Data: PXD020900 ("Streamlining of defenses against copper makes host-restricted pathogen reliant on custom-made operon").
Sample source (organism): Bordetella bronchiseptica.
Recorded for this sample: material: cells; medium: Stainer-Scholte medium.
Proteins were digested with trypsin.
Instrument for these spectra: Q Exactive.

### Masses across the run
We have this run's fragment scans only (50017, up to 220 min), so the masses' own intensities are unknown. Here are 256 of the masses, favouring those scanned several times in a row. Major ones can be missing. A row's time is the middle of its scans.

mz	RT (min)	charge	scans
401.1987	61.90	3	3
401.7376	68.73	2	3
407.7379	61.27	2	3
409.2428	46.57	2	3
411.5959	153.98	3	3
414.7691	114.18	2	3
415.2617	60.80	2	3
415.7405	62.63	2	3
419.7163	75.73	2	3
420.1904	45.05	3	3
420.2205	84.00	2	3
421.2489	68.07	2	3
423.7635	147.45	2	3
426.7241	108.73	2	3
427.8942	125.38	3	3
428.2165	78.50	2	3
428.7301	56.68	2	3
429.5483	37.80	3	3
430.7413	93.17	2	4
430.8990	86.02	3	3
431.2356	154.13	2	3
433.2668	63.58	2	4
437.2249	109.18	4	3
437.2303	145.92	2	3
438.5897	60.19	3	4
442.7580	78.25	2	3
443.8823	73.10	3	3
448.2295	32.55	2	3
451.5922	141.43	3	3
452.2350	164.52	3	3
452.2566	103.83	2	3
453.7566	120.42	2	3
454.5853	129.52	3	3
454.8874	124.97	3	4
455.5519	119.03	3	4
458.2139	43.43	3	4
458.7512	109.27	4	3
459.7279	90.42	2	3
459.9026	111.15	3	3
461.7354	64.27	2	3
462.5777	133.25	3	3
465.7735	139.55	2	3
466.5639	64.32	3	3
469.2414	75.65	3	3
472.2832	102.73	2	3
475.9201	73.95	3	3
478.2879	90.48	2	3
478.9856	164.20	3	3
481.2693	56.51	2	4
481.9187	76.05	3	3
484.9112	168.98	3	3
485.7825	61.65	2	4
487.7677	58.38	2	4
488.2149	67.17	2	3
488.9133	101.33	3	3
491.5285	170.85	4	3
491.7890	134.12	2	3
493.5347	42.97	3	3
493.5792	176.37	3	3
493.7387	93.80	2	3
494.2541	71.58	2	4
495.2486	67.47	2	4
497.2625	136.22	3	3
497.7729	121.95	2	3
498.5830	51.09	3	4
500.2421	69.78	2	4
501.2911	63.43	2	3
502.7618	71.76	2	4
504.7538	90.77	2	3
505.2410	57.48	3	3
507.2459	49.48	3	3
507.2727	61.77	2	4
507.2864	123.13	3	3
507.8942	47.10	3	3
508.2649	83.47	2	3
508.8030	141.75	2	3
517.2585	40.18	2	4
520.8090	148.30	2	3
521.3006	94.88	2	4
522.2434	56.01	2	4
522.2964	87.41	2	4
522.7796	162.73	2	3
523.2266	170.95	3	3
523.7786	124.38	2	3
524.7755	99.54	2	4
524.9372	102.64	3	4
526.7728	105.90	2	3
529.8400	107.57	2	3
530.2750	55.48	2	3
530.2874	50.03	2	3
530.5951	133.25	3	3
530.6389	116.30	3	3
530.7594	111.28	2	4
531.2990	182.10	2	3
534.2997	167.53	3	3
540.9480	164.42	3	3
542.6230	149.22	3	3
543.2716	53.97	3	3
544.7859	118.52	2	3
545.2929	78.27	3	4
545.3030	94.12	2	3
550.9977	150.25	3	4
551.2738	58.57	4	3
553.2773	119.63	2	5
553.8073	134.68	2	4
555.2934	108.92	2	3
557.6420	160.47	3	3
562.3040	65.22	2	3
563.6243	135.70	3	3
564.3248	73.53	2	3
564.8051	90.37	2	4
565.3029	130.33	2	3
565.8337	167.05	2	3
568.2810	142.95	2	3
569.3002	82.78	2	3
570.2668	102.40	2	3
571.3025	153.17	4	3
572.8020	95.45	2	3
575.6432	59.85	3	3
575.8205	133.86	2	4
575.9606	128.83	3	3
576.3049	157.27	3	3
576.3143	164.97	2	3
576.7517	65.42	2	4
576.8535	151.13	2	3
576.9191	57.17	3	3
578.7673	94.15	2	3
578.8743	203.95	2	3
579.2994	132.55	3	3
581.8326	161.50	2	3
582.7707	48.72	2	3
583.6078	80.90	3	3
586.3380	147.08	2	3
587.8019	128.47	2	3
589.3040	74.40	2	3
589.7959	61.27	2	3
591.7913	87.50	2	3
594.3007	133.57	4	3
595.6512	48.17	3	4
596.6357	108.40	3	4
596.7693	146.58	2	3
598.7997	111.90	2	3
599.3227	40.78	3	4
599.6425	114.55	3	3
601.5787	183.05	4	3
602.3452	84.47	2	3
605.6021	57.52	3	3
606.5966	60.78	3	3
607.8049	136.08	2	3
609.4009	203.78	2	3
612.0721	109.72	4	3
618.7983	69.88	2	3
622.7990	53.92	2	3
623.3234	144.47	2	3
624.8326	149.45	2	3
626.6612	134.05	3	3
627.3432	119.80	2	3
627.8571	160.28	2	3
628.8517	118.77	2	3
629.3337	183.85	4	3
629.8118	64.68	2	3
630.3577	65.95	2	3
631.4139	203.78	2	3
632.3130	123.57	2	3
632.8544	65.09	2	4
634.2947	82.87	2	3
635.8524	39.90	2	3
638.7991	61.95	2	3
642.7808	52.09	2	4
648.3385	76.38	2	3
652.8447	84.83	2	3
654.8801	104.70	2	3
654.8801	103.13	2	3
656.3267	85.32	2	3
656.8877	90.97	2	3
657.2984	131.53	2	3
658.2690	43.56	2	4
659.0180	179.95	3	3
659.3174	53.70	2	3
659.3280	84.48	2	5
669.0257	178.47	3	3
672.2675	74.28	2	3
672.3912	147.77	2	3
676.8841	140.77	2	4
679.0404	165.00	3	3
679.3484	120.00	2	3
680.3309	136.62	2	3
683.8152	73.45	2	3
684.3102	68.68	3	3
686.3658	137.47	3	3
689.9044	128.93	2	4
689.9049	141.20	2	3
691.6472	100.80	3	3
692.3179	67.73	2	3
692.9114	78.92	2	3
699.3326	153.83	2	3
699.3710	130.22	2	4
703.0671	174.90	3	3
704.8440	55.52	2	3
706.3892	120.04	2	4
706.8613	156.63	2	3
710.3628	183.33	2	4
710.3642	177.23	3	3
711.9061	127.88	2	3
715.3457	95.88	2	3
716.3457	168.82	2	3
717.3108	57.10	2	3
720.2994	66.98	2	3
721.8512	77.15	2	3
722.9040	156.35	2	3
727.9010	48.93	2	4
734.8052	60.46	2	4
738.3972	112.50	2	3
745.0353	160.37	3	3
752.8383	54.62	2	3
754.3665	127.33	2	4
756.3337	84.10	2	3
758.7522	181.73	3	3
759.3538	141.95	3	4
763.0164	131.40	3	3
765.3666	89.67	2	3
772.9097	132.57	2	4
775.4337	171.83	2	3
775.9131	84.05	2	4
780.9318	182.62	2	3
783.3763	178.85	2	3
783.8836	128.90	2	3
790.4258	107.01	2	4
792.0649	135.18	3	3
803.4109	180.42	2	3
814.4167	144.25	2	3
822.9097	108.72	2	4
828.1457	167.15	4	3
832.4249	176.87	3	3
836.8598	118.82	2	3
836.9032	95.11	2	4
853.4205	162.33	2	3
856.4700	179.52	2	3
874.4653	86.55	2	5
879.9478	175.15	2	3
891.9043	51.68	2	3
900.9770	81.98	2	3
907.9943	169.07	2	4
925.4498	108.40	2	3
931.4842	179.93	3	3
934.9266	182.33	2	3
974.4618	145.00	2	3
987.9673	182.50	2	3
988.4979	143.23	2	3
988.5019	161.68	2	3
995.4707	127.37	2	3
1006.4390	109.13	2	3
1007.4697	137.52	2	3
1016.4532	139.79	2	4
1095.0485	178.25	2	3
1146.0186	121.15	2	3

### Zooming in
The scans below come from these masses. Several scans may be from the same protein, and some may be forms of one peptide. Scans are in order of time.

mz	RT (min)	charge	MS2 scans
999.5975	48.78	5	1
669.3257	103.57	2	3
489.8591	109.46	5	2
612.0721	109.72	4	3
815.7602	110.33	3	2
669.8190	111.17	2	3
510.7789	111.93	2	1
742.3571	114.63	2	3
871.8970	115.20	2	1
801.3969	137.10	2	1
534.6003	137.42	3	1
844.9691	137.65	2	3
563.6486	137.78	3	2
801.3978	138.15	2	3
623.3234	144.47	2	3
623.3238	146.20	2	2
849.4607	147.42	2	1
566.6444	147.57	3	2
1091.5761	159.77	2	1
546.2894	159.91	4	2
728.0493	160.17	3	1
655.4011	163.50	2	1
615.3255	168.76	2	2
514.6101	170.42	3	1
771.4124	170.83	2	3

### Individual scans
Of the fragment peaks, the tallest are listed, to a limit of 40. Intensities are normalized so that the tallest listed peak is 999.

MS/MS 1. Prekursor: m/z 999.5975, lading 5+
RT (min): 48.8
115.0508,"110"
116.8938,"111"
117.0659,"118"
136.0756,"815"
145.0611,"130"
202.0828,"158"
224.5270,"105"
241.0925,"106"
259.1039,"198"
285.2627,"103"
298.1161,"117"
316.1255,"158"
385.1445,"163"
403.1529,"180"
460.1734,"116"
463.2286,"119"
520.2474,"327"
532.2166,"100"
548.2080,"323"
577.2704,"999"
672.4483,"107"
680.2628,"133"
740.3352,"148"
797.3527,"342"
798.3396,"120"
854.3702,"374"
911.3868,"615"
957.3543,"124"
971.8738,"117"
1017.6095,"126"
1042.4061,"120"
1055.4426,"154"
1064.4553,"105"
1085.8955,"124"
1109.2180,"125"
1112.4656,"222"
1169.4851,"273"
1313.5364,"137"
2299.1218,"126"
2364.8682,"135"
Proposed sequence: no reliable match

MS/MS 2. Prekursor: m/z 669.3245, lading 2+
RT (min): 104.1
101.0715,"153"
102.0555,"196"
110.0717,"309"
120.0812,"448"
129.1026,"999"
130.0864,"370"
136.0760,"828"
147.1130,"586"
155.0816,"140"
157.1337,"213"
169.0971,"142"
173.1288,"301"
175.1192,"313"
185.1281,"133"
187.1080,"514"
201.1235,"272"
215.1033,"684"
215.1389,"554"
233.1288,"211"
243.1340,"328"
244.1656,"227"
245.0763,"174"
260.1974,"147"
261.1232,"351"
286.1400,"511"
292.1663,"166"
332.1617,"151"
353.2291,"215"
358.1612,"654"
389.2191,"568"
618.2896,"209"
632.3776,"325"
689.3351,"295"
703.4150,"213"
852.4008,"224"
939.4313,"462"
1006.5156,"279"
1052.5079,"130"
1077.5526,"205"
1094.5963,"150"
Proposed sequence: DVALSYASANGGGR [99%]
Source protein: Ketol-acid reductoisomerase (NADP(+)) (ilvC, Q7WCP6)
Annotated peaks: {"175.1192": "y1", "689.3351": "y8", "852.4008": "y9", "939.4313": "y10", "1052.5079": "y11", "215.1033": "b2", "286.1400": "b3", "187.1080": "a2", "136.0760": "imm(Y)"}
Likely also present: LEDLYAPYKPK (2+), giving y1 147.1130, b2 243.1340, y2 244.1656, b3 358.1612, y5 632.3776, y6 703.4150, y9 1094.5963

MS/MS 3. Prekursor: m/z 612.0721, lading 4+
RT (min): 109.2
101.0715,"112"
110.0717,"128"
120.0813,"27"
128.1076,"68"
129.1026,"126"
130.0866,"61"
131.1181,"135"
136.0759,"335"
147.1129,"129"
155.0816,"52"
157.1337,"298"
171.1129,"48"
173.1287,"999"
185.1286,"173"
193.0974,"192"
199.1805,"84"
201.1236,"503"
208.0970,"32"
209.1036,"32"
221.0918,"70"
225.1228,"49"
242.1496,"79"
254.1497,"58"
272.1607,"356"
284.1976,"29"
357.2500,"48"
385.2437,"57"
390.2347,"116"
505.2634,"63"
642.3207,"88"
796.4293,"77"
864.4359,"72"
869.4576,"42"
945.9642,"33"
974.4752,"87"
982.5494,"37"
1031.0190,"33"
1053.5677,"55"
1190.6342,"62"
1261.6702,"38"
Proposed sequence: TVAIIGYGSQGHAHALNLHDSGVK [99%]
Source protein: Ketol-acid reductoisomerase (NADP(+)) (ilvC, Q7WCP6)
Annotated peaks: {"147.1129": "y1", "390.2347": "y4", "505.2634": "y5", "642.3207": "y6", "869.4576": "y8", "1053.5677": "y10", "1190.6342": "y11", "1261.6702": "y12", "864.4359": "y17(2+)", "945.9642": "y18(2+)", "974.4752": "y19(2+)", "1031.0190": "y20(2+)", "201.1236": "b2", "272.1607": "b3", "385.2437": "b4", "129.1026": "y1-18", "130.0866": "y1-17", "254.1497": "b3-18", "173.1287": "a2", "357.2500": "a4", "157.1337": "internal AI-28", "171.1129": "internal VA", "185.1286": "internal AI", "193.0974": "internal GY-28", "209.1036": "internal HA", "221.0918": "internal GY", "284.1976": "internal VAI", "101.0715": "imm(Q)", "110.0717": "imm(H)", "136.0759": "imm(Y)"}

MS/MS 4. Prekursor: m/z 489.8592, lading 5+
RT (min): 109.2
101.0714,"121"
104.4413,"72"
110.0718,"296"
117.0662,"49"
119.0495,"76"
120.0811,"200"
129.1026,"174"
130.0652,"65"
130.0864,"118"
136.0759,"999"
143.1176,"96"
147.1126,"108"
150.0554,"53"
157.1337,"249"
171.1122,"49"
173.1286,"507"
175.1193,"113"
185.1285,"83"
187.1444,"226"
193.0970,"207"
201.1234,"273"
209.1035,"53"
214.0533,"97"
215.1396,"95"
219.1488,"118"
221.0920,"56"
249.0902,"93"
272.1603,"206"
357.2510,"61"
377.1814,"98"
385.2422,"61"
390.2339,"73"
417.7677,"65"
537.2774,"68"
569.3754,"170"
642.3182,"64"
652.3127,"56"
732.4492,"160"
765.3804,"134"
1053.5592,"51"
The same neutral mass as scan 3, in a different charge state and at about the same time. Shared peaks include scan 3's b2, b3, b4, y1, y4, y6 and y10.
Proposed sequence: TVAIIGYGSQGHAHALNLHDSGVK [90%]
Source protein: Ketol-acid reductoisomerase (NADP(+)) (ilvC, Q7WCP6)
Annotated peaks: {"147.1126": "y1", "390.2339": "y4", "642.3182": "y6", "1053.5592": "y10", "201.1234": "b2", "272.1603": "b3", "385.2422": "b4", "129.1026": "y1-18", "130.0864": "y1-17", "173.1286": "a2", "357.2510": "a4", "143.1176": "internal VA-28", "157.1337": "internal AI-28", "171.1122": "internal VA", "185.1285": "internal AI", "193.0970": "internal GY-28", "209.1035": "internal HA", "221.0920": "internal GY", "101.0714": "imm(Q)", "110.0718": "imm(H)", "136.0759": "imm(Y)"}

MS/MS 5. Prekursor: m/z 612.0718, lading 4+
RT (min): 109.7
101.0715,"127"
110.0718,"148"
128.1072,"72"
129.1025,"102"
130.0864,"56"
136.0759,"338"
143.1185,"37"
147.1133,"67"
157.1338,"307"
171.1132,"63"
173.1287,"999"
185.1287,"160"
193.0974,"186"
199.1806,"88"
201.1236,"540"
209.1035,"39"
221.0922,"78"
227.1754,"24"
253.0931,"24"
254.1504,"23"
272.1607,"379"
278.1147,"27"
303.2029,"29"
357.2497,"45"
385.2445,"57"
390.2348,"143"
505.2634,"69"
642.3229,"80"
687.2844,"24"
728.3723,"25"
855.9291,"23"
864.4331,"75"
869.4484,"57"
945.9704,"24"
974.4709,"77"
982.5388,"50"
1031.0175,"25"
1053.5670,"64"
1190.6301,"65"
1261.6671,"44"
Same precursor as scan 3. The peaks in common include scan 3's y8, y10, y11, y12, y17(2+), y18(2+), y19(2+) and y20(2+).
Proposed sequence: TVAIIGYGSQGHAHALNLHDSGVK [99%]
Source protein: Ketol-acid reductoisomerase (NADP(+)) (ilvC, Q7WCP6)
Annotated peaks: {"147.1133": "y1", "303.2029": "y3", "390.2348": "y4", "505.2634": "y5", "642.3229": "y6", "869.4484": "y8", "982.5388": "y9", "1053.5670": "y10", "1190.6301": "y11", "1261.6671": "y12", "728.3723": "y14(2+)", "864.4331": "y17(2+)", "945.9704": "y18(2+)", "974.4709": "y19(2+)", "1031.0175": "y20(2+)", "201.1236": "b2", "272.1607": "b3", "385.2445": "b4", "129.1025": "y1-18", "130.0864": "y1-17", "254.1504": "b3-18", "173.1287": "a2", "357.2497": "a4", "143.1185": "internal VA-28", "157.1338": "internal AI-28", "171.1132": "internal VA", "185.1287": "internal AI", "193.0974": "internal GY-28", "199.1806": "internal II-28", "209.1035": "internal HA", "221.0922": "internal GY", "227.1754": "internal II", "253.0931": "internal HD", "278.1147": "internal GYG", "101.0715": "imm(Q)", "110.0718": "imm(H)", "136.0759": "imm(Y)"}

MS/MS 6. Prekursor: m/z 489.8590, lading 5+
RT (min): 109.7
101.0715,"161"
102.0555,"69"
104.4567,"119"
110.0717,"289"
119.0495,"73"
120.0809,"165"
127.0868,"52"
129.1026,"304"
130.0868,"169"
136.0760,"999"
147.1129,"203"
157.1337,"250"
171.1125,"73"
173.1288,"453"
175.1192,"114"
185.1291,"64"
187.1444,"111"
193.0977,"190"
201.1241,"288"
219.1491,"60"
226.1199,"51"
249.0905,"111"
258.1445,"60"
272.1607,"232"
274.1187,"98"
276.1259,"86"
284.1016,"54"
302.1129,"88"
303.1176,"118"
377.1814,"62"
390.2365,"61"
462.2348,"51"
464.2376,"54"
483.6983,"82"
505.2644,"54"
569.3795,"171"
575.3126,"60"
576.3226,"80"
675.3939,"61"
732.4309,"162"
Same neutral mass as scan 5, in a different charge state and at about the same time. The peaks in common include that scan's b2, b3, y1, y4 and y5.
Proposed sequence: TVAIIGYGSQGHAHALNLHDSGVK [60%]
Source protein: Ketol-acid reductoisomerase (NADP(+)) (ilvC, Q7WCP6), if the peptide is right
Annotated peaks: {"147.1129": "y1", "390.2365": "y4", "505.2644": "y5", "201.1241": "b2", "272.1607": "b3", "129.1026": "y1-18", "130.0868": "y1-17", "173.1288": "a2", "157.1337": "internal AI-28", "171.1125": "internal VA", "185.1291": "internal AI", "101.0715": "imm(Q)", "110.0717": "imm(H)", "136.0760": "imm(Y)"}

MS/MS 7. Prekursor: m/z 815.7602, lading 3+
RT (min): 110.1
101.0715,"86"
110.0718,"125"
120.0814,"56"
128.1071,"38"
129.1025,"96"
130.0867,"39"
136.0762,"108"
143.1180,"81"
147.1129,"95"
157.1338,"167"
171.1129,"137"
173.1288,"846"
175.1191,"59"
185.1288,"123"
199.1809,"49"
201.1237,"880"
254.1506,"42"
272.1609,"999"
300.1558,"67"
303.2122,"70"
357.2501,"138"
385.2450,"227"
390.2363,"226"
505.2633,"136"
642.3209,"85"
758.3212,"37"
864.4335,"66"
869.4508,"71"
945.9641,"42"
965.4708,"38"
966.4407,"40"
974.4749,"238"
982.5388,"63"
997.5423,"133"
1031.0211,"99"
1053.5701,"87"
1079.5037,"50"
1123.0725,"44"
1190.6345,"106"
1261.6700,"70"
The same neutral mass as scan 3, at another charge. Recurring here: that scan's y8, y10, y11, y12, y17(2+), y18(2+), y19(2+) and y20(2+).
Proposed sequence: TVAIIGYGSQGHAHALNLHDSGVK [99%]
Source protein: Ketol-acid reductoisomerase (NADP(+)) (ilvC, Q7WCP6)
Annotated peaks: {"147.1129": "y1", "390.2363": "y4", "505.2633": "y5", "642.3209": "y6", "869.4508": "y8", "982.5388": "y9", "1053.5701": "y10", "1190.6345": "y11", "1261.6700": "y12", "864.4335": "y17(2+)", "945.9641": "y18(2+)", "974.4749": "y19(2+)", "1031.0211": "y20(2+)", "1123.0725": "y22(2+)", "201.1237": "b2", "272.1609": "b3", "385.2450": "b4", "129.1025": "y1-18", "130.0867": "y1-17", "965.4708": "y19-18(2+)", "254.1506": "b3-18", "173.1288": "a2", "357.2501": "a4", "143.1180": "internal VA-28", "157.1338": "internal AI-28", "171.1129": "internal VA", "185.1288": "internal AI", "101.0715": "imm(Q)", "110.0718": "imm(H)", "136.0762": "imm(Y)"}

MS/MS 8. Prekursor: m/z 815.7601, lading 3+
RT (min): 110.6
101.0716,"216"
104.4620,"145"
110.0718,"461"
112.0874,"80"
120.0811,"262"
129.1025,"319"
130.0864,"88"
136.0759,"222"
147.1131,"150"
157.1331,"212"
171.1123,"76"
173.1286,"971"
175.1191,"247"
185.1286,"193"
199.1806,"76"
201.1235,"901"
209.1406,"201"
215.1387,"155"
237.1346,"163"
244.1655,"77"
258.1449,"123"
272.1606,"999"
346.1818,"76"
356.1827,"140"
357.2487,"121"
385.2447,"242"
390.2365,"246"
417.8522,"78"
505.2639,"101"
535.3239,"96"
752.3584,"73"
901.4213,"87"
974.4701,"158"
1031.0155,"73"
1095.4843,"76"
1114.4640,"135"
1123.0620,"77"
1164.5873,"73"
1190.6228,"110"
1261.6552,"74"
Same precursor as scan 7. Recurring here: that scan's y1, y4, y5, y11, y12, y19(2+), y20(2+) and y22(2+).
Proposed sequence: TVAIIGYGSQGHAHALNLHDSGVK [90%]
Source protein: Ketol-acid reductoisomerase (NADP(+)) (ilvC, Q7WCP6)
Annotated peaks: {"147.1131": "y1", "390.2365": "y4", "505.2639": "y5", "1190.6228": "y11", "1261.6552": "y12", "974.4701": "y19(2+)", "1031.0155": "y20(2+)", "1123.0620": "y22(2+)", "201.1235": "b2", "272.1606": "b3", "385.2447": "b4", "129.1025": "y1-18", "130.0864": "y1-17", "173.1286": "a2", "244.1655": "a3", "357.2487": "a4", "157.1331": "internal AI-28", "171.1123": "internal VA", "185.1286": "internal AI", "101.0716": "imm(Q)", "110.0718": "imm(H)", "136.0759": "imm(Y)"}

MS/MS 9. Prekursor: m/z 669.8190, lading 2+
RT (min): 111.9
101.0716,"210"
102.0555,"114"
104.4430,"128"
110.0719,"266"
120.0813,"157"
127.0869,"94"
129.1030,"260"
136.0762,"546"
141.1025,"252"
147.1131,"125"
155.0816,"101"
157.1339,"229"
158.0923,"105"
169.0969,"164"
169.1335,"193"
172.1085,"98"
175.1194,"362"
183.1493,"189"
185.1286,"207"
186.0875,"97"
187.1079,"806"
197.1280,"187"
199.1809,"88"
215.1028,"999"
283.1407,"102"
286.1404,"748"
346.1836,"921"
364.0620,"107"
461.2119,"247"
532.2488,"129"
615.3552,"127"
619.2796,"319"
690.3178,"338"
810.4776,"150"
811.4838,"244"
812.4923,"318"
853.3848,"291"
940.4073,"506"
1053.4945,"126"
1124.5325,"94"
Compared with scan 2, this peptide measures about 0.99 Da heavier. Recurring here: scan 2's b2, b3 and y1. Moved by the same mass: scan 2's y8 to 690.3178, y9 to 853.3848, y10 to 940.4073, y11 to 1053.4945.
Proposed sequence: DVALSYASAN(deam)GGGR [99%]
Source protein: Ketol-acid reductoisomerase (NADP(+)) (ilvC, Q7WCP6)
Annotated peaks: {"175.1194": "y1", "346.1836": "y4", "461.2119": "y5", "532.2488": "y6", "619.2796": "y7", "690.3178": "y8", "853.3848": "y9", "940.4073": "y10", "1053.4945": "y11", "1124.5325": "y12", "215.1028": "b2", "286.1404": "b3", "158.0923": "y1-17", "187.1079": "a2", "157.1339": "internal AL-28", "185.1286": "internal AL", "136.0762": "imm(Y)"}

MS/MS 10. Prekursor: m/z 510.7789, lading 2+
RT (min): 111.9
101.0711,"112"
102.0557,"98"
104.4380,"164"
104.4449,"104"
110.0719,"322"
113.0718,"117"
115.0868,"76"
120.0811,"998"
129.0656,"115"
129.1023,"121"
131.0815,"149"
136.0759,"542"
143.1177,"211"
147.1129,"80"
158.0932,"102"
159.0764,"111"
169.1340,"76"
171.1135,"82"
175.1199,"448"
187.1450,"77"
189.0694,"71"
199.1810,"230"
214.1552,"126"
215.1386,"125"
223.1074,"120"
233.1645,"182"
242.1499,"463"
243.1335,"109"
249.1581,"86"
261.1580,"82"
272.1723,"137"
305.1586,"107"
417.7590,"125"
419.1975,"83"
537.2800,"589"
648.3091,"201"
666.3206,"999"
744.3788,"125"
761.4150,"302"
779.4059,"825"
Proposed sequence: AGIIETNFR [99%]
Source protein: Ketol-acid reductoisomerase (NADP(+)) (ilvC, Q7WCP6)
Annotated peaks: {"175.1199": "y1", "537.2800": "y4", "666.3206": "y5", "779.4059": "y6", "129.0656": "b2", "242.1499": "b3", "158.0932": "y1-17", "305.1586": "y2-17", "648.3091": "y5-18", "101.0711": "a2", "214.1552": "a3", "143.1177": "internal GI-28", "171.1135": "internal GI", "215.1386": "internal IE-28", "243.1335": "internal IE", "102.0557": "imm(E)", "120.0811": "imm(F)"}

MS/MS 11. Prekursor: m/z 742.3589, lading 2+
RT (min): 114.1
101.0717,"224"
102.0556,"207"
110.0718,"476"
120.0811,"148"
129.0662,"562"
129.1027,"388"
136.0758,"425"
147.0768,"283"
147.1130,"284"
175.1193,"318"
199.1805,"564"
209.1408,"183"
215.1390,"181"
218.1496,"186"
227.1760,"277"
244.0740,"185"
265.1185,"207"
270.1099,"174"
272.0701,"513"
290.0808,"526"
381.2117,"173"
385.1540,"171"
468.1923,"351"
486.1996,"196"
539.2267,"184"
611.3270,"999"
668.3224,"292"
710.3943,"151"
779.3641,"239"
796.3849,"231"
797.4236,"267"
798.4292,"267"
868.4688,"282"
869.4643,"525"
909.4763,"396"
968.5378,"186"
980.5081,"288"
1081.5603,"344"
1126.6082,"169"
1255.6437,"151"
Proposed sequence: EC(cam)LTAIQTGEYAK [99%]
Source protein: Ketol-acid reductoisomerase (NADP(+)) (ilvC, Q7WCP6)
Annotated peaks: {"147.1130": "y1", "218.1496": "y2", "381.2117": "y3", "668.3224": "y6", "796.3849": "y7", "909.4763": "y8", "980.5081": "y9", "1081.5603": "y10", "290.0808": "b2", "129.1027": "y1-18", "779.3641": "y7-17", "272.0701": "b2-18", "385.1540": "b3-18", "486.1996": "b4-18", "102.0556": "a1", "101.0717": "imm(Q)", "136.0758": "imm(Y)"}
Likely also present: LIEGTVASVPPQGGR (2+), giving y1 175.1193, b2 227.1760, y6 611.3270, y7 710.3943, y8 797.4236, y9 868.4688

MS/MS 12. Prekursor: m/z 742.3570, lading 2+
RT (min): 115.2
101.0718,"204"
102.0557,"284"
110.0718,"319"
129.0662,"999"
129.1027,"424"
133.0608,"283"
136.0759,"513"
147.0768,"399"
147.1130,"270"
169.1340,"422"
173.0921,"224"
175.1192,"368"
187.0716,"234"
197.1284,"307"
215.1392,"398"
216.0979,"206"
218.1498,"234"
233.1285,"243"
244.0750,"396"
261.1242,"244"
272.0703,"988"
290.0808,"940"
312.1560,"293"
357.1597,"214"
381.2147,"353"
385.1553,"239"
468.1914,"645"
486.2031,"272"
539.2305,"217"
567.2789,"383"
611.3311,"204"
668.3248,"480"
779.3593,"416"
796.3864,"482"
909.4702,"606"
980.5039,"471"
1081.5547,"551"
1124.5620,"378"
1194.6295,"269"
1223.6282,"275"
The same precursor as scan 11. The peaks in common include scan 11's y1, y2, y3, y6, y7, y8, y9 and y10.
Proposed sequence: EC(cam)LTAIQTGEYAK [99%]
Source protein: Ketol-acid reductoisomerase (NADP(+)) (ilvC, Q7WCP6)
Annotated peaks: {"147.1130": "y1", "218.1498": "y2", "381.2147": "y3", "567.2789": "y5", "668.3248": "y6", "796.3864": "y7", "909.4702": "y8", "980.5039": "y9", "1081.5547": "y10", "1194.6295": "y11", "290.0808": "b2", "129.1027": "y1-18", "779.3593": "y7-17", "272.0703": "b2-18", "385.1553": "b3-18", "486.2031": "b4-18", "102.0557": "a1", "173.0921": "internal TA", "187.0716": "internal GE", "197.1284": "internal LT-18", "215.1392": "internal LT", "101.0718": "imm(Q)", "136.0759": "imm(Y)"}

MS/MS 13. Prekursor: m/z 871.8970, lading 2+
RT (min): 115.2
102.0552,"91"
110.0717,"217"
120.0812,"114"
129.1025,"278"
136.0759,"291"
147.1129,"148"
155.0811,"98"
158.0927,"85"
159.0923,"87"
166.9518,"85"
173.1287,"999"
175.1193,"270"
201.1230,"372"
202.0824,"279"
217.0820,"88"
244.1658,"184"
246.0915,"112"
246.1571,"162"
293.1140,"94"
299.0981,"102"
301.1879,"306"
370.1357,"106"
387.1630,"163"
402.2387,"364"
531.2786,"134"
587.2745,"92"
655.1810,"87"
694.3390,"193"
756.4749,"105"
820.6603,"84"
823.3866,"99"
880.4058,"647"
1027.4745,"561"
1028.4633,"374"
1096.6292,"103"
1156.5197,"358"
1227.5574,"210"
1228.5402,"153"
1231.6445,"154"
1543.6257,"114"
Proposed sequence: SISNNAEFGEYETGPK [99%]
Source protein: Ketol-acid reductoisomerase (NADP(+)) (ilvC, Q7WCP6)
Annotated peaks: {"147.1129": "y1", "244.1658": "y2", "301.1879": "y3", "402.2387": "y4", "531.2786": "y5", "694.3390": "y6", "823.3866": "y7", "880.4058": "y8", "1027.4745": "y9", "1156.5197": "y10", "1227.5574": "y11", "201.1230": "b2", "587.2745": "b6", "129.1025": "y1-18", "173.1287": "a2", "155.0811": "internal GP", "202.0824": "internal SN", "293.1140": "internal EY", "387.1630": "internal SNNA", "102.0552": "imm(E)", "120.0812": "imm(F)", "136.0759": "imm(Y)"}

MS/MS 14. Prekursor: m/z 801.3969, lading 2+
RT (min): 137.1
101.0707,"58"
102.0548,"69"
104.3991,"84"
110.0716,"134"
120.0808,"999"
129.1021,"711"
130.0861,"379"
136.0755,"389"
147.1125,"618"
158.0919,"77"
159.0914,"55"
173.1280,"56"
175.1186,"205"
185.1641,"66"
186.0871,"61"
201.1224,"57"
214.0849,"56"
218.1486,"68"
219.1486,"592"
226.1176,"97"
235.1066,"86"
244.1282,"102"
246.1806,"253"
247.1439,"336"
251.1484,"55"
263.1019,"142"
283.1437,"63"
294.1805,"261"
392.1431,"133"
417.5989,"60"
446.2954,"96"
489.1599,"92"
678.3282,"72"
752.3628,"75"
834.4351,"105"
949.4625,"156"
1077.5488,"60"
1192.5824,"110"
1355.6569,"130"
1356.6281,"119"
Proposed sequence: VFYDKDC(cam)DLSLVK [99%]
Source protein: Ketol-acid reductoisomerase (NADP(+)) (ilvC, Q7WCP6)
Annotated peaks: {"147.1125": "y1", "246.1806": "y2", "446.2954": "y4", "834.4351": "y7", "949.4625": "y8", "1077.5488": "y9", "1192.5824": "y10", "1355.6569": "y11", "678.3282": "y11(2+)", "247.1439": "b2", "129.1021": "y1-18", "130.0861": "y1-17", "219.1486": "a2", "173.1280": "internal LS-28", "201.1224": "internal LS", "244.1282": "internal DK", "120.0808": "imm(F)", "136.0755": "imm(Y)"}

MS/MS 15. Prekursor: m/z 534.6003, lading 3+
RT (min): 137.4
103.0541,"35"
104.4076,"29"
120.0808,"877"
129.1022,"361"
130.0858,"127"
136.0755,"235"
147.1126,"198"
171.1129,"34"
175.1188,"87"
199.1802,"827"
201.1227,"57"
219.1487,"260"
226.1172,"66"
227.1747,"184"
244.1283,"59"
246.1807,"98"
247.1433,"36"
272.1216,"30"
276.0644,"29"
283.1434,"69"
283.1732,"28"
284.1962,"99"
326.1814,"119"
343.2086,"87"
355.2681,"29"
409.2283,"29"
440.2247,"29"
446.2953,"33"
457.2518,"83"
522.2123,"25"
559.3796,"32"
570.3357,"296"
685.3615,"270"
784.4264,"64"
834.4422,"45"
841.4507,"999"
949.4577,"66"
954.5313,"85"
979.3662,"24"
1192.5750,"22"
The same neutral mass as scan 14, in a different charge state and at about the same time. The peaks in common include that scan's b2, y1, y2, y4, y7, y8 and y10.
Proposed sequence: VFYDKDC(cam)DLSLVK [99%]
Source protein: Ketol-acid reductoisomerase (NADP(+)) (ilvC, Q7WCP6)
Annotated peaks: {"147.1126": "y1", "246.1807": "y2", "446.2953": "y4", "559.3796": "y5", "834.4422": "y7", "949.4577": "y8", "1192.5750": "y10", "247.1433": "b2", "522.2123": "b8(2+)", "129.1022": "y1-18", "130.0858": "y1-17", "219.1487": "a2", "120.0808": "imm(F)", "136.0755": "imm(Y)"}
Likely also present: IIGVDLNPAR (2+), giving y1 175.1188, b2 227.1747, b3 284.1962, y3 343.2086, y4 457.2518, y5 570.3357, y6 685.3615, y7 784.4264, y8 841.4507, y9 954.5313

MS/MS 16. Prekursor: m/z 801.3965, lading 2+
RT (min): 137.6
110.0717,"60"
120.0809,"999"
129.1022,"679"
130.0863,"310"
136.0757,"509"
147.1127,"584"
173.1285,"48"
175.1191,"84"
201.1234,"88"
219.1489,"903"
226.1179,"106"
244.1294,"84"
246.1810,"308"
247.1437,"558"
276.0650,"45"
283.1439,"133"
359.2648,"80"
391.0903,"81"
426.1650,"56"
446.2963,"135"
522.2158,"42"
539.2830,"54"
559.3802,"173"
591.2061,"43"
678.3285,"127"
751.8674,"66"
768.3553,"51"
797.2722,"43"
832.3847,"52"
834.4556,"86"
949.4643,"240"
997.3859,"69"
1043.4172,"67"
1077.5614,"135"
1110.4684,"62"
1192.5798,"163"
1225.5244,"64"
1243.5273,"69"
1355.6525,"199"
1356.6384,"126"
The same neutral mass as scan 15, in a different charge state and at about the same time. Recurring here: that scan's b2, y1, y2, y4, y5, y8 and y10.
Proposed sequence: VFYDKDC(cam)DLSLVK [99%]
Source protein: Ketol-acid reductoisomerase (NADP(+)) (ilvC, Q7WCP6)
Annotated peaks: {"147.1127": "y1", "246.1810": "y2", "359.2648": "y3", "446.2963": "y4", "559.3802": "y5", "949.4643": "y8", "1077.5614": "y9", "539.2830": "y9(2+)", "1192.5798": "y10", "1355.6525": "y11", "678.3285": "y11(2+)", "751.8674": "y12(2+)", "247.1437": "b2", "768.3553": "b6", "1043.4172": "b8", "1243.5273": "b10", "129.1022": "y1-18", "130.0863": "y1-17", "1225.5244": "b10-18", "219.1489": "a2", "173.1285": "internal LS-28", "201.1234": "internal LS", "244.1294": "internal DK", "276.0650": "internal DC(cam)", "391.0903": "internal DC(cam)D", "426.1650": "internal FYD", "522.2158": "internal YDKD", "120.0809": "imm(F)", "136.0757": "imm(Y)"}

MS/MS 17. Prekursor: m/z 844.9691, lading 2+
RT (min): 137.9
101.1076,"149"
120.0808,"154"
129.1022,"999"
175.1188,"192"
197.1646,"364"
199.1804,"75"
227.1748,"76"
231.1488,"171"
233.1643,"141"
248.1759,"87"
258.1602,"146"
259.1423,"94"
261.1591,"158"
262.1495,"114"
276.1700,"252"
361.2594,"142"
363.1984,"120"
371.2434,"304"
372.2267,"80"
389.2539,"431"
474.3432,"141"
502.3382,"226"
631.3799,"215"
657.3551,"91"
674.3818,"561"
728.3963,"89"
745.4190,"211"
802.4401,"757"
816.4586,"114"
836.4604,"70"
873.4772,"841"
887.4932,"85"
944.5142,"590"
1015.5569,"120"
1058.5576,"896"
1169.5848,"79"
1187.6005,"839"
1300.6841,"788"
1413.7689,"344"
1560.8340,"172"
Proposed sequence: KFILENAAGAPTLTSR [99%]
Source protein: Ketol-acid reductoisomerase (NADP(+)) (ilvC, Q7WCP6)
Annotated peaks: {"175.1188": "y1", "262.1495": "y2", "363.1984": "y3", "674.3818": "y6", "802.4401": "y8", "873.4772": "y9", "1058.5576": "y11", "1187.6005": "y12", "1300.6841": "y13", "1413.7689": "y14", "1560.8340": "y15", "276.1700": "b2", "389.2539": "b3", "502.3382": "b4", "631.3799": "b5", "745.4190": "b6", "816.4586": "b7", "887.4932": "b8", "944.5142": "b9", "1015.5569": "b10", "657.3551": "y6-17", "1169.5848": "y12-18", "258.1602": "b2-18", "259.1423": "b2-17", "371.2434": "b3-18", "372.2267": "b3-17", "728.3963": "b6-17", "101.1076": "a1", "248.1759": "a2", "361.2594": "a3", "474.3432": "a4", "836.4604": "precursor-17(2+)", "199.1804": "internal IL-28", "227.1748": "internal IL", "233.1643": "internal FI-28", "261.1591": "internal FI", "120.0808": "imm(F)"}

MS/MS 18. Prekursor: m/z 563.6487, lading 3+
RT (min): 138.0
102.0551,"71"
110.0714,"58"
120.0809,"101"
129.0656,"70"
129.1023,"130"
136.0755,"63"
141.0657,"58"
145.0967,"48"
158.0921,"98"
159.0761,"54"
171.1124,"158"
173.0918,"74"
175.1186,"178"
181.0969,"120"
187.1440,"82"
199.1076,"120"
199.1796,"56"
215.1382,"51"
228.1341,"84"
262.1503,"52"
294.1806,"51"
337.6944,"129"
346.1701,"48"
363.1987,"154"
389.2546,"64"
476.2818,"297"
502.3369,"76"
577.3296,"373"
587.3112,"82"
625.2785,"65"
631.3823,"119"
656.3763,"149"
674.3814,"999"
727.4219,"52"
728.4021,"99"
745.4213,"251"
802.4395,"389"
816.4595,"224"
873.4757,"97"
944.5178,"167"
The same neutral mass as scan 17, in a different charge state and at about the same time. Shared peaks include that scan's b7, b9, y1, y2, y3, y6, y8 and y9.
Proposed sequence: KFILENAAGAPTLTSR [99%]
Source protein: Ketol-acid reductoisomerase (NADP(+)) (ilvC, Q7WCP6)
Annotated peaks: {"175.1186": "y1", "262.1503": "y2", "363.1987": "y3", "476.2818": "y4", "577.3296": "y5", "674.3814": "y6", "337.6944": "y6(2+)", "802.4395": "y8", "873.4757": "y9", "389.2546": "b3", "502.3369": "b4", "631.3823": "b5", "745.4213": "b6", "816.4595": "b7", "944.5178": "b9", "158.0921": "y1-17", "346.1701": "y3-17", "656.3763": "y6-18", "728.4021": "b6-17", "129.0656": "internal AG", "171.1124": "internal PT-28", "181.0969": "internal PT-18", "187.1440": "internal TL-28", "199.1076": "internal PT", "215.1382": "internal TL", "102.0551": "imm(E)", "120.0809": "imm(F)"}

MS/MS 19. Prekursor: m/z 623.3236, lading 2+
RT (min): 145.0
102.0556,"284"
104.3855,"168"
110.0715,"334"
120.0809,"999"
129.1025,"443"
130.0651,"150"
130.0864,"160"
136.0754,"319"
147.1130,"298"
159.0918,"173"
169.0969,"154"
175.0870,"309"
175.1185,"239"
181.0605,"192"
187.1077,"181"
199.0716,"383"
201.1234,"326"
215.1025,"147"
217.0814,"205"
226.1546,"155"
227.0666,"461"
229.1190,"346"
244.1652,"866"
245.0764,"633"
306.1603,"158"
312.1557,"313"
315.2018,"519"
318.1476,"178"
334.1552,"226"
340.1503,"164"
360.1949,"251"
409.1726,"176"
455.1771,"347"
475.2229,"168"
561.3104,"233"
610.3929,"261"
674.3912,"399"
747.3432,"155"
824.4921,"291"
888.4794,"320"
Proposed sequence: EDIDVIM(ox)VAPK [99%]
Source protein: Ketol-acid reductoisomerase (NADP(+)) (ilvC, Q7WCP6)
Annotated peaks: {"147.1130": "y1", "244.1652": "y2", "315.2018": "y3", "561.3104": "y5", "674.3912": "y6", "888.4794": "y8", "245.0764": "b2", "129.1025": "y1-18", "130.0864": "y1-17", "226.1546": "y2-18", "610.3929": "y6-64", "824.4921": "y8-64", "227.0666": "b2-18", "340.1503": "b3-18", "455.1771": "b4-18", "102.0556": "a1", "217.0814": "a2", "169.0969": "internal AP", "187.1077": "internal DV-28", "201.1234": "internal DI-28", "215.1025": "internal DV", "229.1190": "internal DI", "318.1476": "internal M(ox)VA", "360.1949": "internal VIM(ox)", "475.2229": "internal DVIM(ox)"}

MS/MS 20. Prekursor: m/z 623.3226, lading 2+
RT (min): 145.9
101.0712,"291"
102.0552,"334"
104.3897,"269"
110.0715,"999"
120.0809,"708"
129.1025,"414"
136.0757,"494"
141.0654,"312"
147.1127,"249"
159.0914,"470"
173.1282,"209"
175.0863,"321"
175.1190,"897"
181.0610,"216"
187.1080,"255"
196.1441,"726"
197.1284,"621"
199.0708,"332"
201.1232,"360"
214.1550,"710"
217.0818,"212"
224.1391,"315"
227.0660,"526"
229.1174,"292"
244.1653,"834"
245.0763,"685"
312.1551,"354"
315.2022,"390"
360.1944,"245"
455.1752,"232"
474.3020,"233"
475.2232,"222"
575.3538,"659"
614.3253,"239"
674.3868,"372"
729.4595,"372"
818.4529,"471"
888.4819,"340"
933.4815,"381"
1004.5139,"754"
The same precursor as scan 19. Recurring here: scan 19's b2, y1, y2, y3, y6 and y8.
Proposed sequence: EDIDVIM(ox)VAPK [99%]
Source protein: Ketol-acid reductoisomerase (NADP(+)) (ilvC, Q7WCP6)
Annotated peaks: {"147.1127": "y1", "244.1653": "y2", "315.2022": "y3", "674.3868": "y6", "888.4819": "y8", "245.0763": "b2", "129.1025": "y1-18", "227.0660": "b2-18", "455.1752": "b4-18", "102.0552": "a1", "217.0818": "a2", "360.1944": "internal VIM(ox)", "475.2232": "internal DVIM(ox)"}

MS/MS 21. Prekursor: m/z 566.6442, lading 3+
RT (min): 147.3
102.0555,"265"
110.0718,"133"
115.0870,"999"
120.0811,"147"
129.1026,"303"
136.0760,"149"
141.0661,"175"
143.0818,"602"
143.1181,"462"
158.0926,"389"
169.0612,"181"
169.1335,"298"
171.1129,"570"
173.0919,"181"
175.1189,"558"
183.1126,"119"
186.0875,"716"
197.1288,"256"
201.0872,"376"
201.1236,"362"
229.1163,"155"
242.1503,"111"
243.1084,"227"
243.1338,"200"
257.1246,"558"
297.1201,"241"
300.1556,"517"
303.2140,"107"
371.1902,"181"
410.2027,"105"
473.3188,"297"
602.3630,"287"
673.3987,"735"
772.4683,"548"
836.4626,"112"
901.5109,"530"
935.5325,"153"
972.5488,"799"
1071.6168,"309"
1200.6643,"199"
Proposed sequence: AANAGLEVAEVAEAVKR [99%]
Source protein: Ketol-acid reductoisomerase (NADP(+)) (ilvC, Q7WCP6)
Annotated peaks: {"175.1189": "y1", "303.2140": "y2", "473.3188": "y4", "602.3630": "y5", "673.3987": "y6", "772.4683": "y7", "901.5109": "y8", "972.5488": "y9", "1071.6168": "y10", "1200.6643": "y11", "143.0818": "b2", "257.1246": "b3", "158.0926": "y1-17", "115.0870": "a2", "143.1181": "internal GL-28", "171.1129": "internal GL", "173.0919": "internal AE-28", "186.0875": "internal AN", "201.0872": "internal AE", "201.1236": "internal EV-28", "229.1163": "internal EV", "242.1503": "internal AGL", "243.1084": "internal NAG", "243.1338": "internal LE", "300.1556": "internal GLE", "371.1902": "internal AGLE", "102.0555": "imm(E)"}

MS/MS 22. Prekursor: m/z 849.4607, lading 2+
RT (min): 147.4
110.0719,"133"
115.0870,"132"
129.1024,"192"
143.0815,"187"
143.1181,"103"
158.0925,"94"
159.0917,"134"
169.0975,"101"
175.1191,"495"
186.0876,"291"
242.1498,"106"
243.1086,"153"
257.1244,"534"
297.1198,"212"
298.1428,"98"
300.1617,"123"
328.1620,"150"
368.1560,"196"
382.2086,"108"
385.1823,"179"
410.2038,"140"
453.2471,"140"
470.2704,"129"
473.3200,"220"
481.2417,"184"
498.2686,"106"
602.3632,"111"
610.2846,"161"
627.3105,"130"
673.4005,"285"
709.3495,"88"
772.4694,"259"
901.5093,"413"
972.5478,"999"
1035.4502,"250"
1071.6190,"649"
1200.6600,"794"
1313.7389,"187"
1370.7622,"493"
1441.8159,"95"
Same neutral mass as scan 21, in a different charge state and at about the same time. Shared peaks include that scan's y4, y5, y6, y7, y8, y9, y10 and y11.
Proposed sequence: AANAGLEVAEVAEAVKR [99%]
Source protein: Ketol-acid reductoisomerase (NADP(+)) (ilvC, Q7WCP6)
Annotated peaks: {"175.1191": "y1", "473.3200": "y4", "602.3632": "y5", "673.4005": "y6", "772.4694": "y7", "901.5093": "y8", "972.5478": "y9", "1071.6190": "y10", "1200.6600": "y11", "1313.7389": "y12", "1370.7622": "y13", "143.0815": "b2", "257.1244": "b3", "328.1620": "b4", "385.1823": "b5", "498.2686": "b6", "627.3105": "b7", "158.0925": "y1-17", "368.1560": "b5-17", "481.2417": "b6-17", "610.2846": "b7-17", "709.3495": "b8-17", "115.0870": "a2", "470.2704": "a6", "186.0876": "internal AN", "242.1498": "internal AGL", "243.1086": "internal NAG"}

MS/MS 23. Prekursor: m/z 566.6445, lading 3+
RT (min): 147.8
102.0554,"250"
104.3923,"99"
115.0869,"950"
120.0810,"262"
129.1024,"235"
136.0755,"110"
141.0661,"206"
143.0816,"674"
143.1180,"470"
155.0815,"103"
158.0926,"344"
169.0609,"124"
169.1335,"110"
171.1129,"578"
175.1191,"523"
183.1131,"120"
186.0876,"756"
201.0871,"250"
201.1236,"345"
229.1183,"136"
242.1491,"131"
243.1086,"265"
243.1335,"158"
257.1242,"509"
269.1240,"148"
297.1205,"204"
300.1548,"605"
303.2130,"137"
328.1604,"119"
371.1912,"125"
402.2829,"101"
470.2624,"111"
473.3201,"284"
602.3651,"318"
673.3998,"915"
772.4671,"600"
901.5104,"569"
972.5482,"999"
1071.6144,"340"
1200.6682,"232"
The same precursor as scan 21. The peaks in common include that scan's y4, y5, y6, y7, y8, y9, y10 and y11.
Proposed sequence: AANAGLEVAEVAEAVKR [99%]
Source protein: Ketol-acid reductoisomerase (NADP(+)) (ilvC, Q7WCP6)
Annotated peaks: {"175.1191": "y1", "303.2130": "y2", "402.2829": "y3", "473.3201": "y4", "602.3651": "y5", "673.3998": "y6", "772.4671": "y7", "901.5104": "y8", "972.5482": "y9", "1071.6144": "y10", "1200.6682": "y11", "143.0816": "b2", "257.1242": "b3", "328.1604": "b4", "158.0926": "y1-17", "115.0869": "a2", "143.1180": "internal GL-28", "171.1129": "internal GL", "186.0876": "internal AN", "201.0871": "internal AE", "201.1236": "internal EV-28", "229.1183": "internal EV", "242.1491": "internal AGL", "243.1086": "internal NAG", "243.1335": "internal LE", "300.1548": "internal GLE", "371.1912": "internal AGLE", "102.0554": "imm(E)"}

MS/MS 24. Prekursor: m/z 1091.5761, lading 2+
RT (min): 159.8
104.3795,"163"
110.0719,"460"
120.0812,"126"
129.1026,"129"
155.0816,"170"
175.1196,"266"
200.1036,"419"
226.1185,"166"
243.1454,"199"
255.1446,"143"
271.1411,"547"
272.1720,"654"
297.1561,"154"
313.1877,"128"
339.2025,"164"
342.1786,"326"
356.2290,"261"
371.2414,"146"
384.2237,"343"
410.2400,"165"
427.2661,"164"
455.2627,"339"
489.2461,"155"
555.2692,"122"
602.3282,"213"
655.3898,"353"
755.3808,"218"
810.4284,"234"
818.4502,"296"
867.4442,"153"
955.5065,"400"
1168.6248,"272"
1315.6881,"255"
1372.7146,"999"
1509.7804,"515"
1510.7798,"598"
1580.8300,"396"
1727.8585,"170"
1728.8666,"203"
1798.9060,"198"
Proposed sequence: AGAALAFAHGFNVHYGQVVPR [90%]
Source protein: Ketol-acid reductoisomerase (NADP(+)) (ilvC, Q7WCP6)
Annotated peaks: {"175.1196": "y1", "272.1720": "y2", "371.2414": "y3", "655.3898": "y6", "818.4502": "y7", "955.5065": "y8", "1168.6248": "y10", "1315.6881": "y11", "1372.7146": "y12", "1509.7804": "y13", "755.3808": "y13(2+)", "1580.8300": "y14", "1727.8585": "y15", "1798.9060": "y16", "200.1036": "b3", "271.1411": "b4", "384.2237": "b5", "455.2627": "b6", "602.3282": "b7", "810.4284": "b9", "867.4442": "b10", "255.1446": "y2-17", "243.1454": "a4", "356.2290": "a5", "427.2661": "a6", "313.1877": "internal GAAL", "110.0719": "imm(H)", "120.0812": "imm(F)", "1510.7798": "y13 iso1", "1728.8666": "y15 iso1"}

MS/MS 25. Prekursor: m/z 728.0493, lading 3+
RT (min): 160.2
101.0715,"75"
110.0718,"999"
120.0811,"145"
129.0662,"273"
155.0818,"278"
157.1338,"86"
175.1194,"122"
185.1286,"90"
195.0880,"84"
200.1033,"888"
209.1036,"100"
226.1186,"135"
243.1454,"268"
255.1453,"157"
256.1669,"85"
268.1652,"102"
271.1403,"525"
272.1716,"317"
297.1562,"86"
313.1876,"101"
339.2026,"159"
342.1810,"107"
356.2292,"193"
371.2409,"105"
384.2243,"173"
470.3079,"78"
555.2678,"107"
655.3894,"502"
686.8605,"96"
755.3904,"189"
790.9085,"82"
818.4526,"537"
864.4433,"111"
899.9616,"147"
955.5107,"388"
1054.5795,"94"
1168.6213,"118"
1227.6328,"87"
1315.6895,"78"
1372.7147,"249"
The same neutral mass as scan 24, at another charge and at about the same time. The peaks in common include scan 24's y3, y6, y7, y8, y10, y11, y12 and y13(2+).
Proposed sequence: AGAALAFAHGFNVHYGQVVPR [99%]
Source protein: Ketol-acid reductoisomerase (NADP(+)) (ilvC, Q7WCP6)
Annotated peaks: {"175.1194": "y1", "272.1716": "y2", "371.2409": "y3", "470.3079": "y4", "655.3894": "y6", "818.4526": "y7", "955.5107": "y8", "1054.5795": "y9", "1168.6213": "y10", "1315.6895": "y11", "1372.7147": "y12", "686.8605": "y12(2+)", "755.3904": "y13(2+)", "790.9085": "y14(2+)", "864.4433": "y15(2+)", "899.9616": "y16(2+)", "129.0662": "b2", "200.1033": "b3", "271.1403": "b4", "384.2243": "b5", "1227.6328": "b13", "255.1453": "y2-17", "101.0715": "a2", "243.1454": "a4", "356.2292": "a5", "157.1338": "internal AL-28", "185.1286": "internal AL", "195.0880": "internal HG", "209.1036": "internal AH", "256.1669": "internal AAL", "313.1876": "internal GAAL", "110.0718": "imm(H)", "120.0811": "imm(F)"}

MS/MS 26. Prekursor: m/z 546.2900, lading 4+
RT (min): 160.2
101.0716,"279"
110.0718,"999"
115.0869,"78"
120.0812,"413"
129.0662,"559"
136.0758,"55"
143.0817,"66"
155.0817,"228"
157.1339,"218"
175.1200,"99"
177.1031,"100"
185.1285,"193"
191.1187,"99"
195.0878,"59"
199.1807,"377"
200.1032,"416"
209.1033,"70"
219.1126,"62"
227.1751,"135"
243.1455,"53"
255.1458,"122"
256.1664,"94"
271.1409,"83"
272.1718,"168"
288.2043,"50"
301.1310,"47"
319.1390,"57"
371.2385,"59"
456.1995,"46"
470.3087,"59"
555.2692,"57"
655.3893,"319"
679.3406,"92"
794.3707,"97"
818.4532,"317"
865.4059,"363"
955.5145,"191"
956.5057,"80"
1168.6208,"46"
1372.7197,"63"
The same neutral mass as scan 25, at another charge and at about the same time. The peaks in common include that scan's y2, y3, y4, y6, y7, y8, y10 and y12.
Proposed sequence: AGAALAFAHGFNVHYGQVVPR [99%]
Source protein: Ketol-acid reductoisomerase (NADP(+)) (ilvC, Q7WCP6)
Annotated peaks: {"175.1200": "y1", "272.1718": "y2", "371.2385": "y3", "470.3087": "y4", "655.3893": "y6", "818.4532": "y7", "955.5145": "y8", "1168.6208": "y10", "1372.7197": "y12", "956.5057": "y17(2+)", "129.0662": "b2", "200.1032": "b3", "271.1409": "b4", "255.1458": "y2-17", "101.0716": "a2", "243.1455": "a4", "115.0869": "internal AA-28", "143.0817": "internal AA", "157.1339": "internal AL-28", "185.1285": "internal AL", "191.1187": "internal AF-28", "195.0878": "internal HG", "209.1033": "internal AH", "219.1126": "internal AF", "256.1664": "internal AAL", "301.1310": "internal HY", "319.1390": "internal GFN", "456.1995": "internal HGFN", "110.0718": "imm(H)", "120.0812": "imm(F)", "136.0758": "imm(Y)"}

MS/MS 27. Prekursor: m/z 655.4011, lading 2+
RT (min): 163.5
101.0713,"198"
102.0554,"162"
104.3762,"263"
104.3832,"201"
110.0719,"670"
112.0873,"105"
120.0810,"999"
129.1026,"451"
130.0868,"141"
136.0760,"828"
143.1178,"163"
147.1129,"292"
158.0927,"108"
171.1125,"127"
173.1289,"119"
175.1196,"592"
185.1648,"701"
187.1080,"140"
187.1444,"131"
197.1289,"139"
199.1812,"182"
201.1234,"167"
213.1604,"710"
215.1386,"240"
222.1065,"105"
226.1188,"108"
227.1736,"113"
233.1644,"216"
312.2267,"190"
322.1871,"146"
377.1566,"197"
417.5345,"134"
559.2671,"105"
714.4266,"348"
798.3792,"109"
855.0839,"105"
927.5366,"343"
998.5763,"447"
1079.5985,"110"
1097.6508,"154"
Proposed sequence: LVVAGGVGANALLR [90%]
Source protein: tRNA N6-adenosine threonylcarbamoyltransferase (tsaD, Q7WI34)
Annotated peaks: {"175.1196": "y1", "714.4266": "y7", "927.5366": "y10", "998.5763": "y11", "1097.6508": "y12", "213.1604": "b2", "312.2267": "b3", "158.0927": "y1-17", "185.1648": "a2", "112.0873": "imm(R-17)"}

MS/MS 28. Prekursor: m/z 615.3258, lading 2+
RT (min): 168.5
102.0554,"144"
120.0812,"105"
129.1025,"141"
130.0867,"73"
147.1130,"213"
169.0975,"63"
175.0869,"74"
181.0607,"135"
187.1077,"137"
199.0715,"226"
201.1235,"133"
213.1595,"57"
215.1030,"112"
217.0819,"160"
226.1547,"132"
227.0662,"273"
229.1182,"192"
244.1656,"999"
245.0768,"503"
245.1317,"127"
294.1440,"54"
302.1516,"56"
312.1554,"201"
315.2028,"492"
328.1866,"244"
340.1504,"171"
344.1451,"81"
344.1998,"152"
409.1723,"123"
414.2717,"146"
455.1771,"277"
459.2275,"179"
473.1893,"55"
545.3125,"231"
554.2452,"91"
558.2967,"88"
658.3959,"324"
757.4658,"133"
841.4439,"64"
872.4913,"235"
Against scan 20, this peptide measures about 15.99 Da lighter. Shared peaks include scan 20's b2, y1, y2 and y3. Moved by the same mass: that scan's y6 to 658.3959, y8 to 872.4913.
Proposed sequence: EDIDVIMVAPK [99%]
Source protein: Ketol-acid reductoisomerase (NADP(+)) (ilvC, Q7WCP6)
Annotated peaks: {"147.1130": "y1", "244.1656": "y2", "315.2028": "y3", "414.2717": "y4", "545.3125": "y5", "658.3959": "y6", "757.4658": "y7", "872.4913": "y8", "245.0768": "b2", "473.1893": "b4", "129.1025": "y1-18", "130.0867": "y1-17", "226.1547": "y2-18", "227.0662": "b2-18", "340.1504": "b3-18", "455.1771": "b4-18", "554.2452": "b5-18", "102.0554": "a1", "217.0819": "a2", "169.0975": "internal AP", "187.1077": "internal DV-28", "201.1235": "internal DI-28", "213.1595": "internal VI", "215.1030": "internal DV", "229.1182": "internal DI", "245.1317": "internal IM", "302.1516": "internal MVA", "328.1866": "internal IDV", "344.1451": "internal DID", "344.1998": "internal VIM", "459.2275": "internal DVIM"}

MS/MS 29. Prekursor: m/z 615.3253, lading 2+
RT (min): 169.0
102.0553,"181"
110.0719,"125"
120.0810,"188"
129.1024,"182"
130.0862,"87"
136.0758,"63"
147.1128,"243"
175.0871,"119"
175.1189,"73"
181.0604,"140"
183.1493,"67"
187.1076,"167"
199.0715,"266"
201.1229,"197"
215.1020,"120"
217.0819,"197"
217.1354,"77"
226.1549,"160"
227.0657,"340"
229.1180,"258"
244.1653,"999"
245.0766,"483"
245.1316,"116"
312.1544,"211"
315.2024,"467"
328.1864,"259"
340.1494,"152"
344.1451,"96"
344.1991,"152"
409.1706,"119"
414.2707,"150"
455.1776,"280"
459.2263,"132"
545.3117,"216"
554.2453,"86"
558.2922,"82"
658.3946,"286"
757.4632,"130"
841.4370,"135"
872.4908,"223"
Same precursor as scan 28. Recurring here: that scan's y1, y2, y3, y4, y5, y6, y7 and y8.
Proposed sequence: EDIDVIMVAPK [99%]
Source protein: Ketol-acid reductoisomerase (NADP(+)) (ilvC, Q7WCP6)
Annotated peaks: {"147.1128": "y1", "244.1653": "y2", "315.2024": "y3", "414.2707": "y4", "545.3117": "y5", "658.3946": "y6", "757.4632": "y7", "872.4908": "y8", "245.0766": "b2", "129.1024": "y1-18", "130.0862": "y1-17", "226.1549": "y2-18", "227.0657": "b2-18", "340.1494": "b3-18", "455.1776": "b4-18", "554.2453": "b5-18", "102.0553": "a1", "217.0819": "a2", "187.1076": "internal DV-28", "201.1229": "internal DI-28", "215.1020": "internal DV", "217.1354": "internal IM-28", "229.1180": "internal DI", "245.1316": "internal IM", "328.1864": "internal IDV", "344.1451": "internal DID", "344.1991": "internal VIM", "459.2263": "internal DVIM"}

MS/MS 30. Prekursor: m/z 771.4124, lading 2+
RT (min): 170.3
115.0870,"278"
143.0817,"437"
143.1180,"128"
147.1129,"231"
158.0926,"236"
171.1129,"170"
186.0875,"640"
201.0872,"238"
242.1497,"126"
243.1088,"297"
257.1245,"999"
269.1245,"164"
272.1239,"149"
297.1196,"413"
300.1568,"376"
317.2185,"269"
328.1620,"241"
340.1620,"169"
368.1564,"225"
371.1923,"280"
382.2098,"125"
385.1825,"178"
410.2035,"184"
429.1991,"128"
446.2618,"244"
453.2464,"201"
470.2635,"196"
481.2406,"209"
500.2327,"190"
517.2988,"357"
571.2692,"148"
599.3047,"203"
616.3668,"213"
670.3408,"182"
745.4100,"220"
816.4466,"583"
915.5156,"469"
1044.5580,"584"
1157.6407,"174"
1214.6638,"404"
Compared with scan 22, this peptide measures about 156.10 Da lighter. Recurring here: scan 22's b2, b3, b4 and b5. Moved by the same mass: scan 22's y4 to 317.2185 (y3 here), y5 to 446.2618 (y4 here), y6 to 517.2988 (y5 here), y7 to 616.3668 (y6 here), y8 to 745.4100 (y7 here).
Proposed sequence: AANAGLEVAEVAEAVK [99%]
Source protein: Ketol-acid reductoisomerase (NADP(+)) (ilvC, Q7WCP6)
Annotated peaks: {"147.1129": "y1", "317.2185": "y3", "446.2618": "y4", "517.2988": "y5", "616.3668": "y6", "745.4100": "y7", "816.4466": "y8", "915.5156": "y9", "1044.5580": "y10", "1157.6407": "y11", "1214.6638": "y12", "143.0817": "b2", "257.1245": "b3", "328.1620": "b4", "385.1825": "b5", "368.1564": "b5-17", "481.2406": "b6-17", "115.0870": "a2", "143.1180": "internal GL-28", "158.0926": "internal AN-28", "171.1129": "internal GL", "186.0875": "internal AN", "201.0872": "internal AE", "242.1497": "internal AGL", "243.1088": "internal NAG", "272.1239": "internal AEA", "300.1568": "internal GLE", "371.1923": "internal AGLE", "429.1991": "internal EVAE"}

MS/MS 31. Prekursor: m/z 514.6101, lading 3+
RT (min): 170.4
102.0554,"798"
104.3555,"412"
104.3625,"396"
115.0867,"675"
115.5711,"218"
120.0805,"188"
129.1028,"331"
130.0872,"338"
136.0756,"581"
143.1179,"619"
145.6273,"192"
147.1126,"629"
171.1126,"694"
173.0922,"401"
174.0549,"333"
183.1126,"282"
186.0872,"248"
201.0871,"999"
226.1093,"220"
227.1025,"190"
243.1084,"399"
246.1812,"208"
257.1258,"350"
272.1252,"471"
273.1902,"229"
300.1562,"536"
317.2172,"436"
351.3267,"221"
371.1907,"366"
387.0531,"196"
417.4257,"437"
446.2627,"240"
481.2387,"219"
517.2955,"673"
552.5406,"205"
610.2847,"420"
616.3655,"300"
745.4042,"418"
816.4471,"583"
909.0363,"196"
Same neutral mass as scan 30, in a different charge state and at about the same time. Recurring here: scan 30's b3, y1, y3, y4, y5, y6, y7 and y8.
Proposed sequence: AANAGLEVAEVAEAVK [99%]
Source protein: Ketol-acid reductoisomerase (NADP(+)) (ilvC, Q7WCP6)
Annotated peaks: {"147.1126": "y1", "246.1812": "y2", "317.2172": "y3", "446.2627": "y4", "517.2955": "y5", "616.3655": "y6", "745.4042": "y7", "816.4471": "y8", "257.1258": "b3", "129.1028": "y1-18", "130.0872": "y1-17", "481.2387": "b6-17", "610.2847": "b7-17", "115.0867": "a2", "243.1084": "internal NAG", "272.1252": "internal AEA", "300.1562": "internal GLE", "371.1907": "internal AGLE", "102.0554": "imm(E)"}

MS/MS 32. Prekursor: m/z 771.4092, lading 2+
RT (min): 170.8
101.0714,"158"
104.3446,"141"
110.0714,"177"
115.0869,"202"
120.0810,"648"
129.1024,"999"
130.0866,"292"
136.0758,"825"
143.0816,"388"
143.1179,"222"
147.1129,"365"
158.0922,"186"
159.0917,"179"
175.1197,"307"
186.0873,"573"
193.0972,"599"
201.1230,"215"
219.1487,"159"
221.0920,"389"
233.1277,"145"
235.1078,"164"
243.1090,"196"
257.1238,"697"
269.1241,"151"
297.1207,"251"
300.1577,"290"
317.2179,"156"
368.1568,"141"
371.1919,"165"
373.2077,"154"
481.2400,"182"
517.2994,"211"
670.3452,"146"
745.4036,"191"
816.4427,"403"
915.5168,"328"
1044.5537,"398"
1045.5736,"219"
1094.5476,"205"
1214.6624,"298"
Same neutral mass as scan 31, in a different charge state and at about the same time. The peaks in common include that scan's b3, y1, y3, y5, y7 and y8.
Proposed sequence: AANAGLEVAEVAEAVK [99%]
Source protein: Ketol-acid reductoisomerase (NADP(+)) (ilvC, Q7WCP6)
Annotated peaks: {"147.1129": "y1", "317.2179": "y3", "517.2994": "y5", "745.4036": "y7", "816.4427": "y8", "915.5168": "y9", "1044.5537": "y10", "1214.6624": "y12", "143.0816": "b2", "257.1238": "b3", "129.1024": "y1-18", "130.0866": "y1-17", "368.1568": "b5-17", "481.2400": "b6-17", "115.0869": "a2", "243.1090": "internal NAG", "300.1577": "internal GLE", "371.1919": "internal AGLE"}

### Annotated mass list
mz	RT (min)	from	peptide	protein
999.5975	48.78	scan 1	unknown	-
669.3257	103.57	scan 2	DVALSYASANGGGR	ilvC
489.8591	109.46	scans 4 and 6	TVAIIGYGSQGHAHALNLHDSGVK	ilvC
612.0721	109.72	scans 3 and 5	TVAIIGYGSQGHAHALNLHDSGVK	ilvC
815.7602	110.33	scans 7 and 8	TVAIIGYGSQGHAHALNLHDSGVK	ilvC
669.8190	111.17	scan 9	DVALSYASAN(deam)GGGR	ilvC
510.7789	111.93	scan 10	AGIIETNFR	ilvC
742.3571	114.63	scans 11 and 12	EC(cam)LTAIQTGEYAK	ilvC
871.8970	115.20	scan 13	SISNNAEFGEYETGPK	ilvC
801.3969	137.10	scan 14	VFYDKDC(cam)DLSLVK	ilvC
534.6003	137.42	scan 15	VFYDKDC(cam)DLSLVK	ilvC
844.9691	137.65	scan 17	KFILENAAGAPTLTSR	ilvC
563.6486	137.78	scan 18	KFILENAAGAPTLTSR	ilvC
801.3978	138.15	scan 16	VFYDKDC(cam)DLSLVK	ilvC
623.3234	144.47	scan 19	EDIDVIM(ox)VAPK	ilvC
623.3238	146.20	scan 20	EDIDVIM(ox)VAPK	ilvC
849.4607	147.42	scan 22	AANAGLEVAEVAEAVKR	ilvC
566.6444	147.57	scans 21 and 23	AANAGLEVAEVAEAVKR	ilvC
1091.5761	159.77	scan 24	AGAALAFAHGFNVHYGQVVPR	ilvC
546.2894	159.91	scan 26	AGAALAFAHGFNVHYGQVVPR	ilvC
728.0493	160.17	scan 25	AGAALAFAHGFNVHYGQVVPR	ilvC
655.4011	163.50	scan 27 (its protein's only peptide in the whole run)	LVVAGGVGANALLR	tsaD (rests on one peptide)
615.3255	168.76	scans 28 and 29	EDIDVIMVAPK	ilvC
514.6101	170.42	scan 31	AANAGLEVAEVAEAVK	ilvC
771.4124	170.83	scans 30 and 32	AANAGLEVAEVAEAVK	ilvC

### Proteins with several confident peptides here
- Scans 2, 3, 4, 5, 7, 8, 9, 10, 11, 12, 13, 14, 15, 16, 17, 18, 19, 20, 21, 22, 23, 24, 25, 26, 28, 29, 30, 31 and 32: 11 peptides of Ketol-acid reductoisomerase (NADP(+)) (ilvC, Q7WCP6). These scans cover residues 3-15, 18-41, 56-72, 99-130, 162-184, 249-264 and 276-304 of its 338 residues. Scan 6 may belong here too.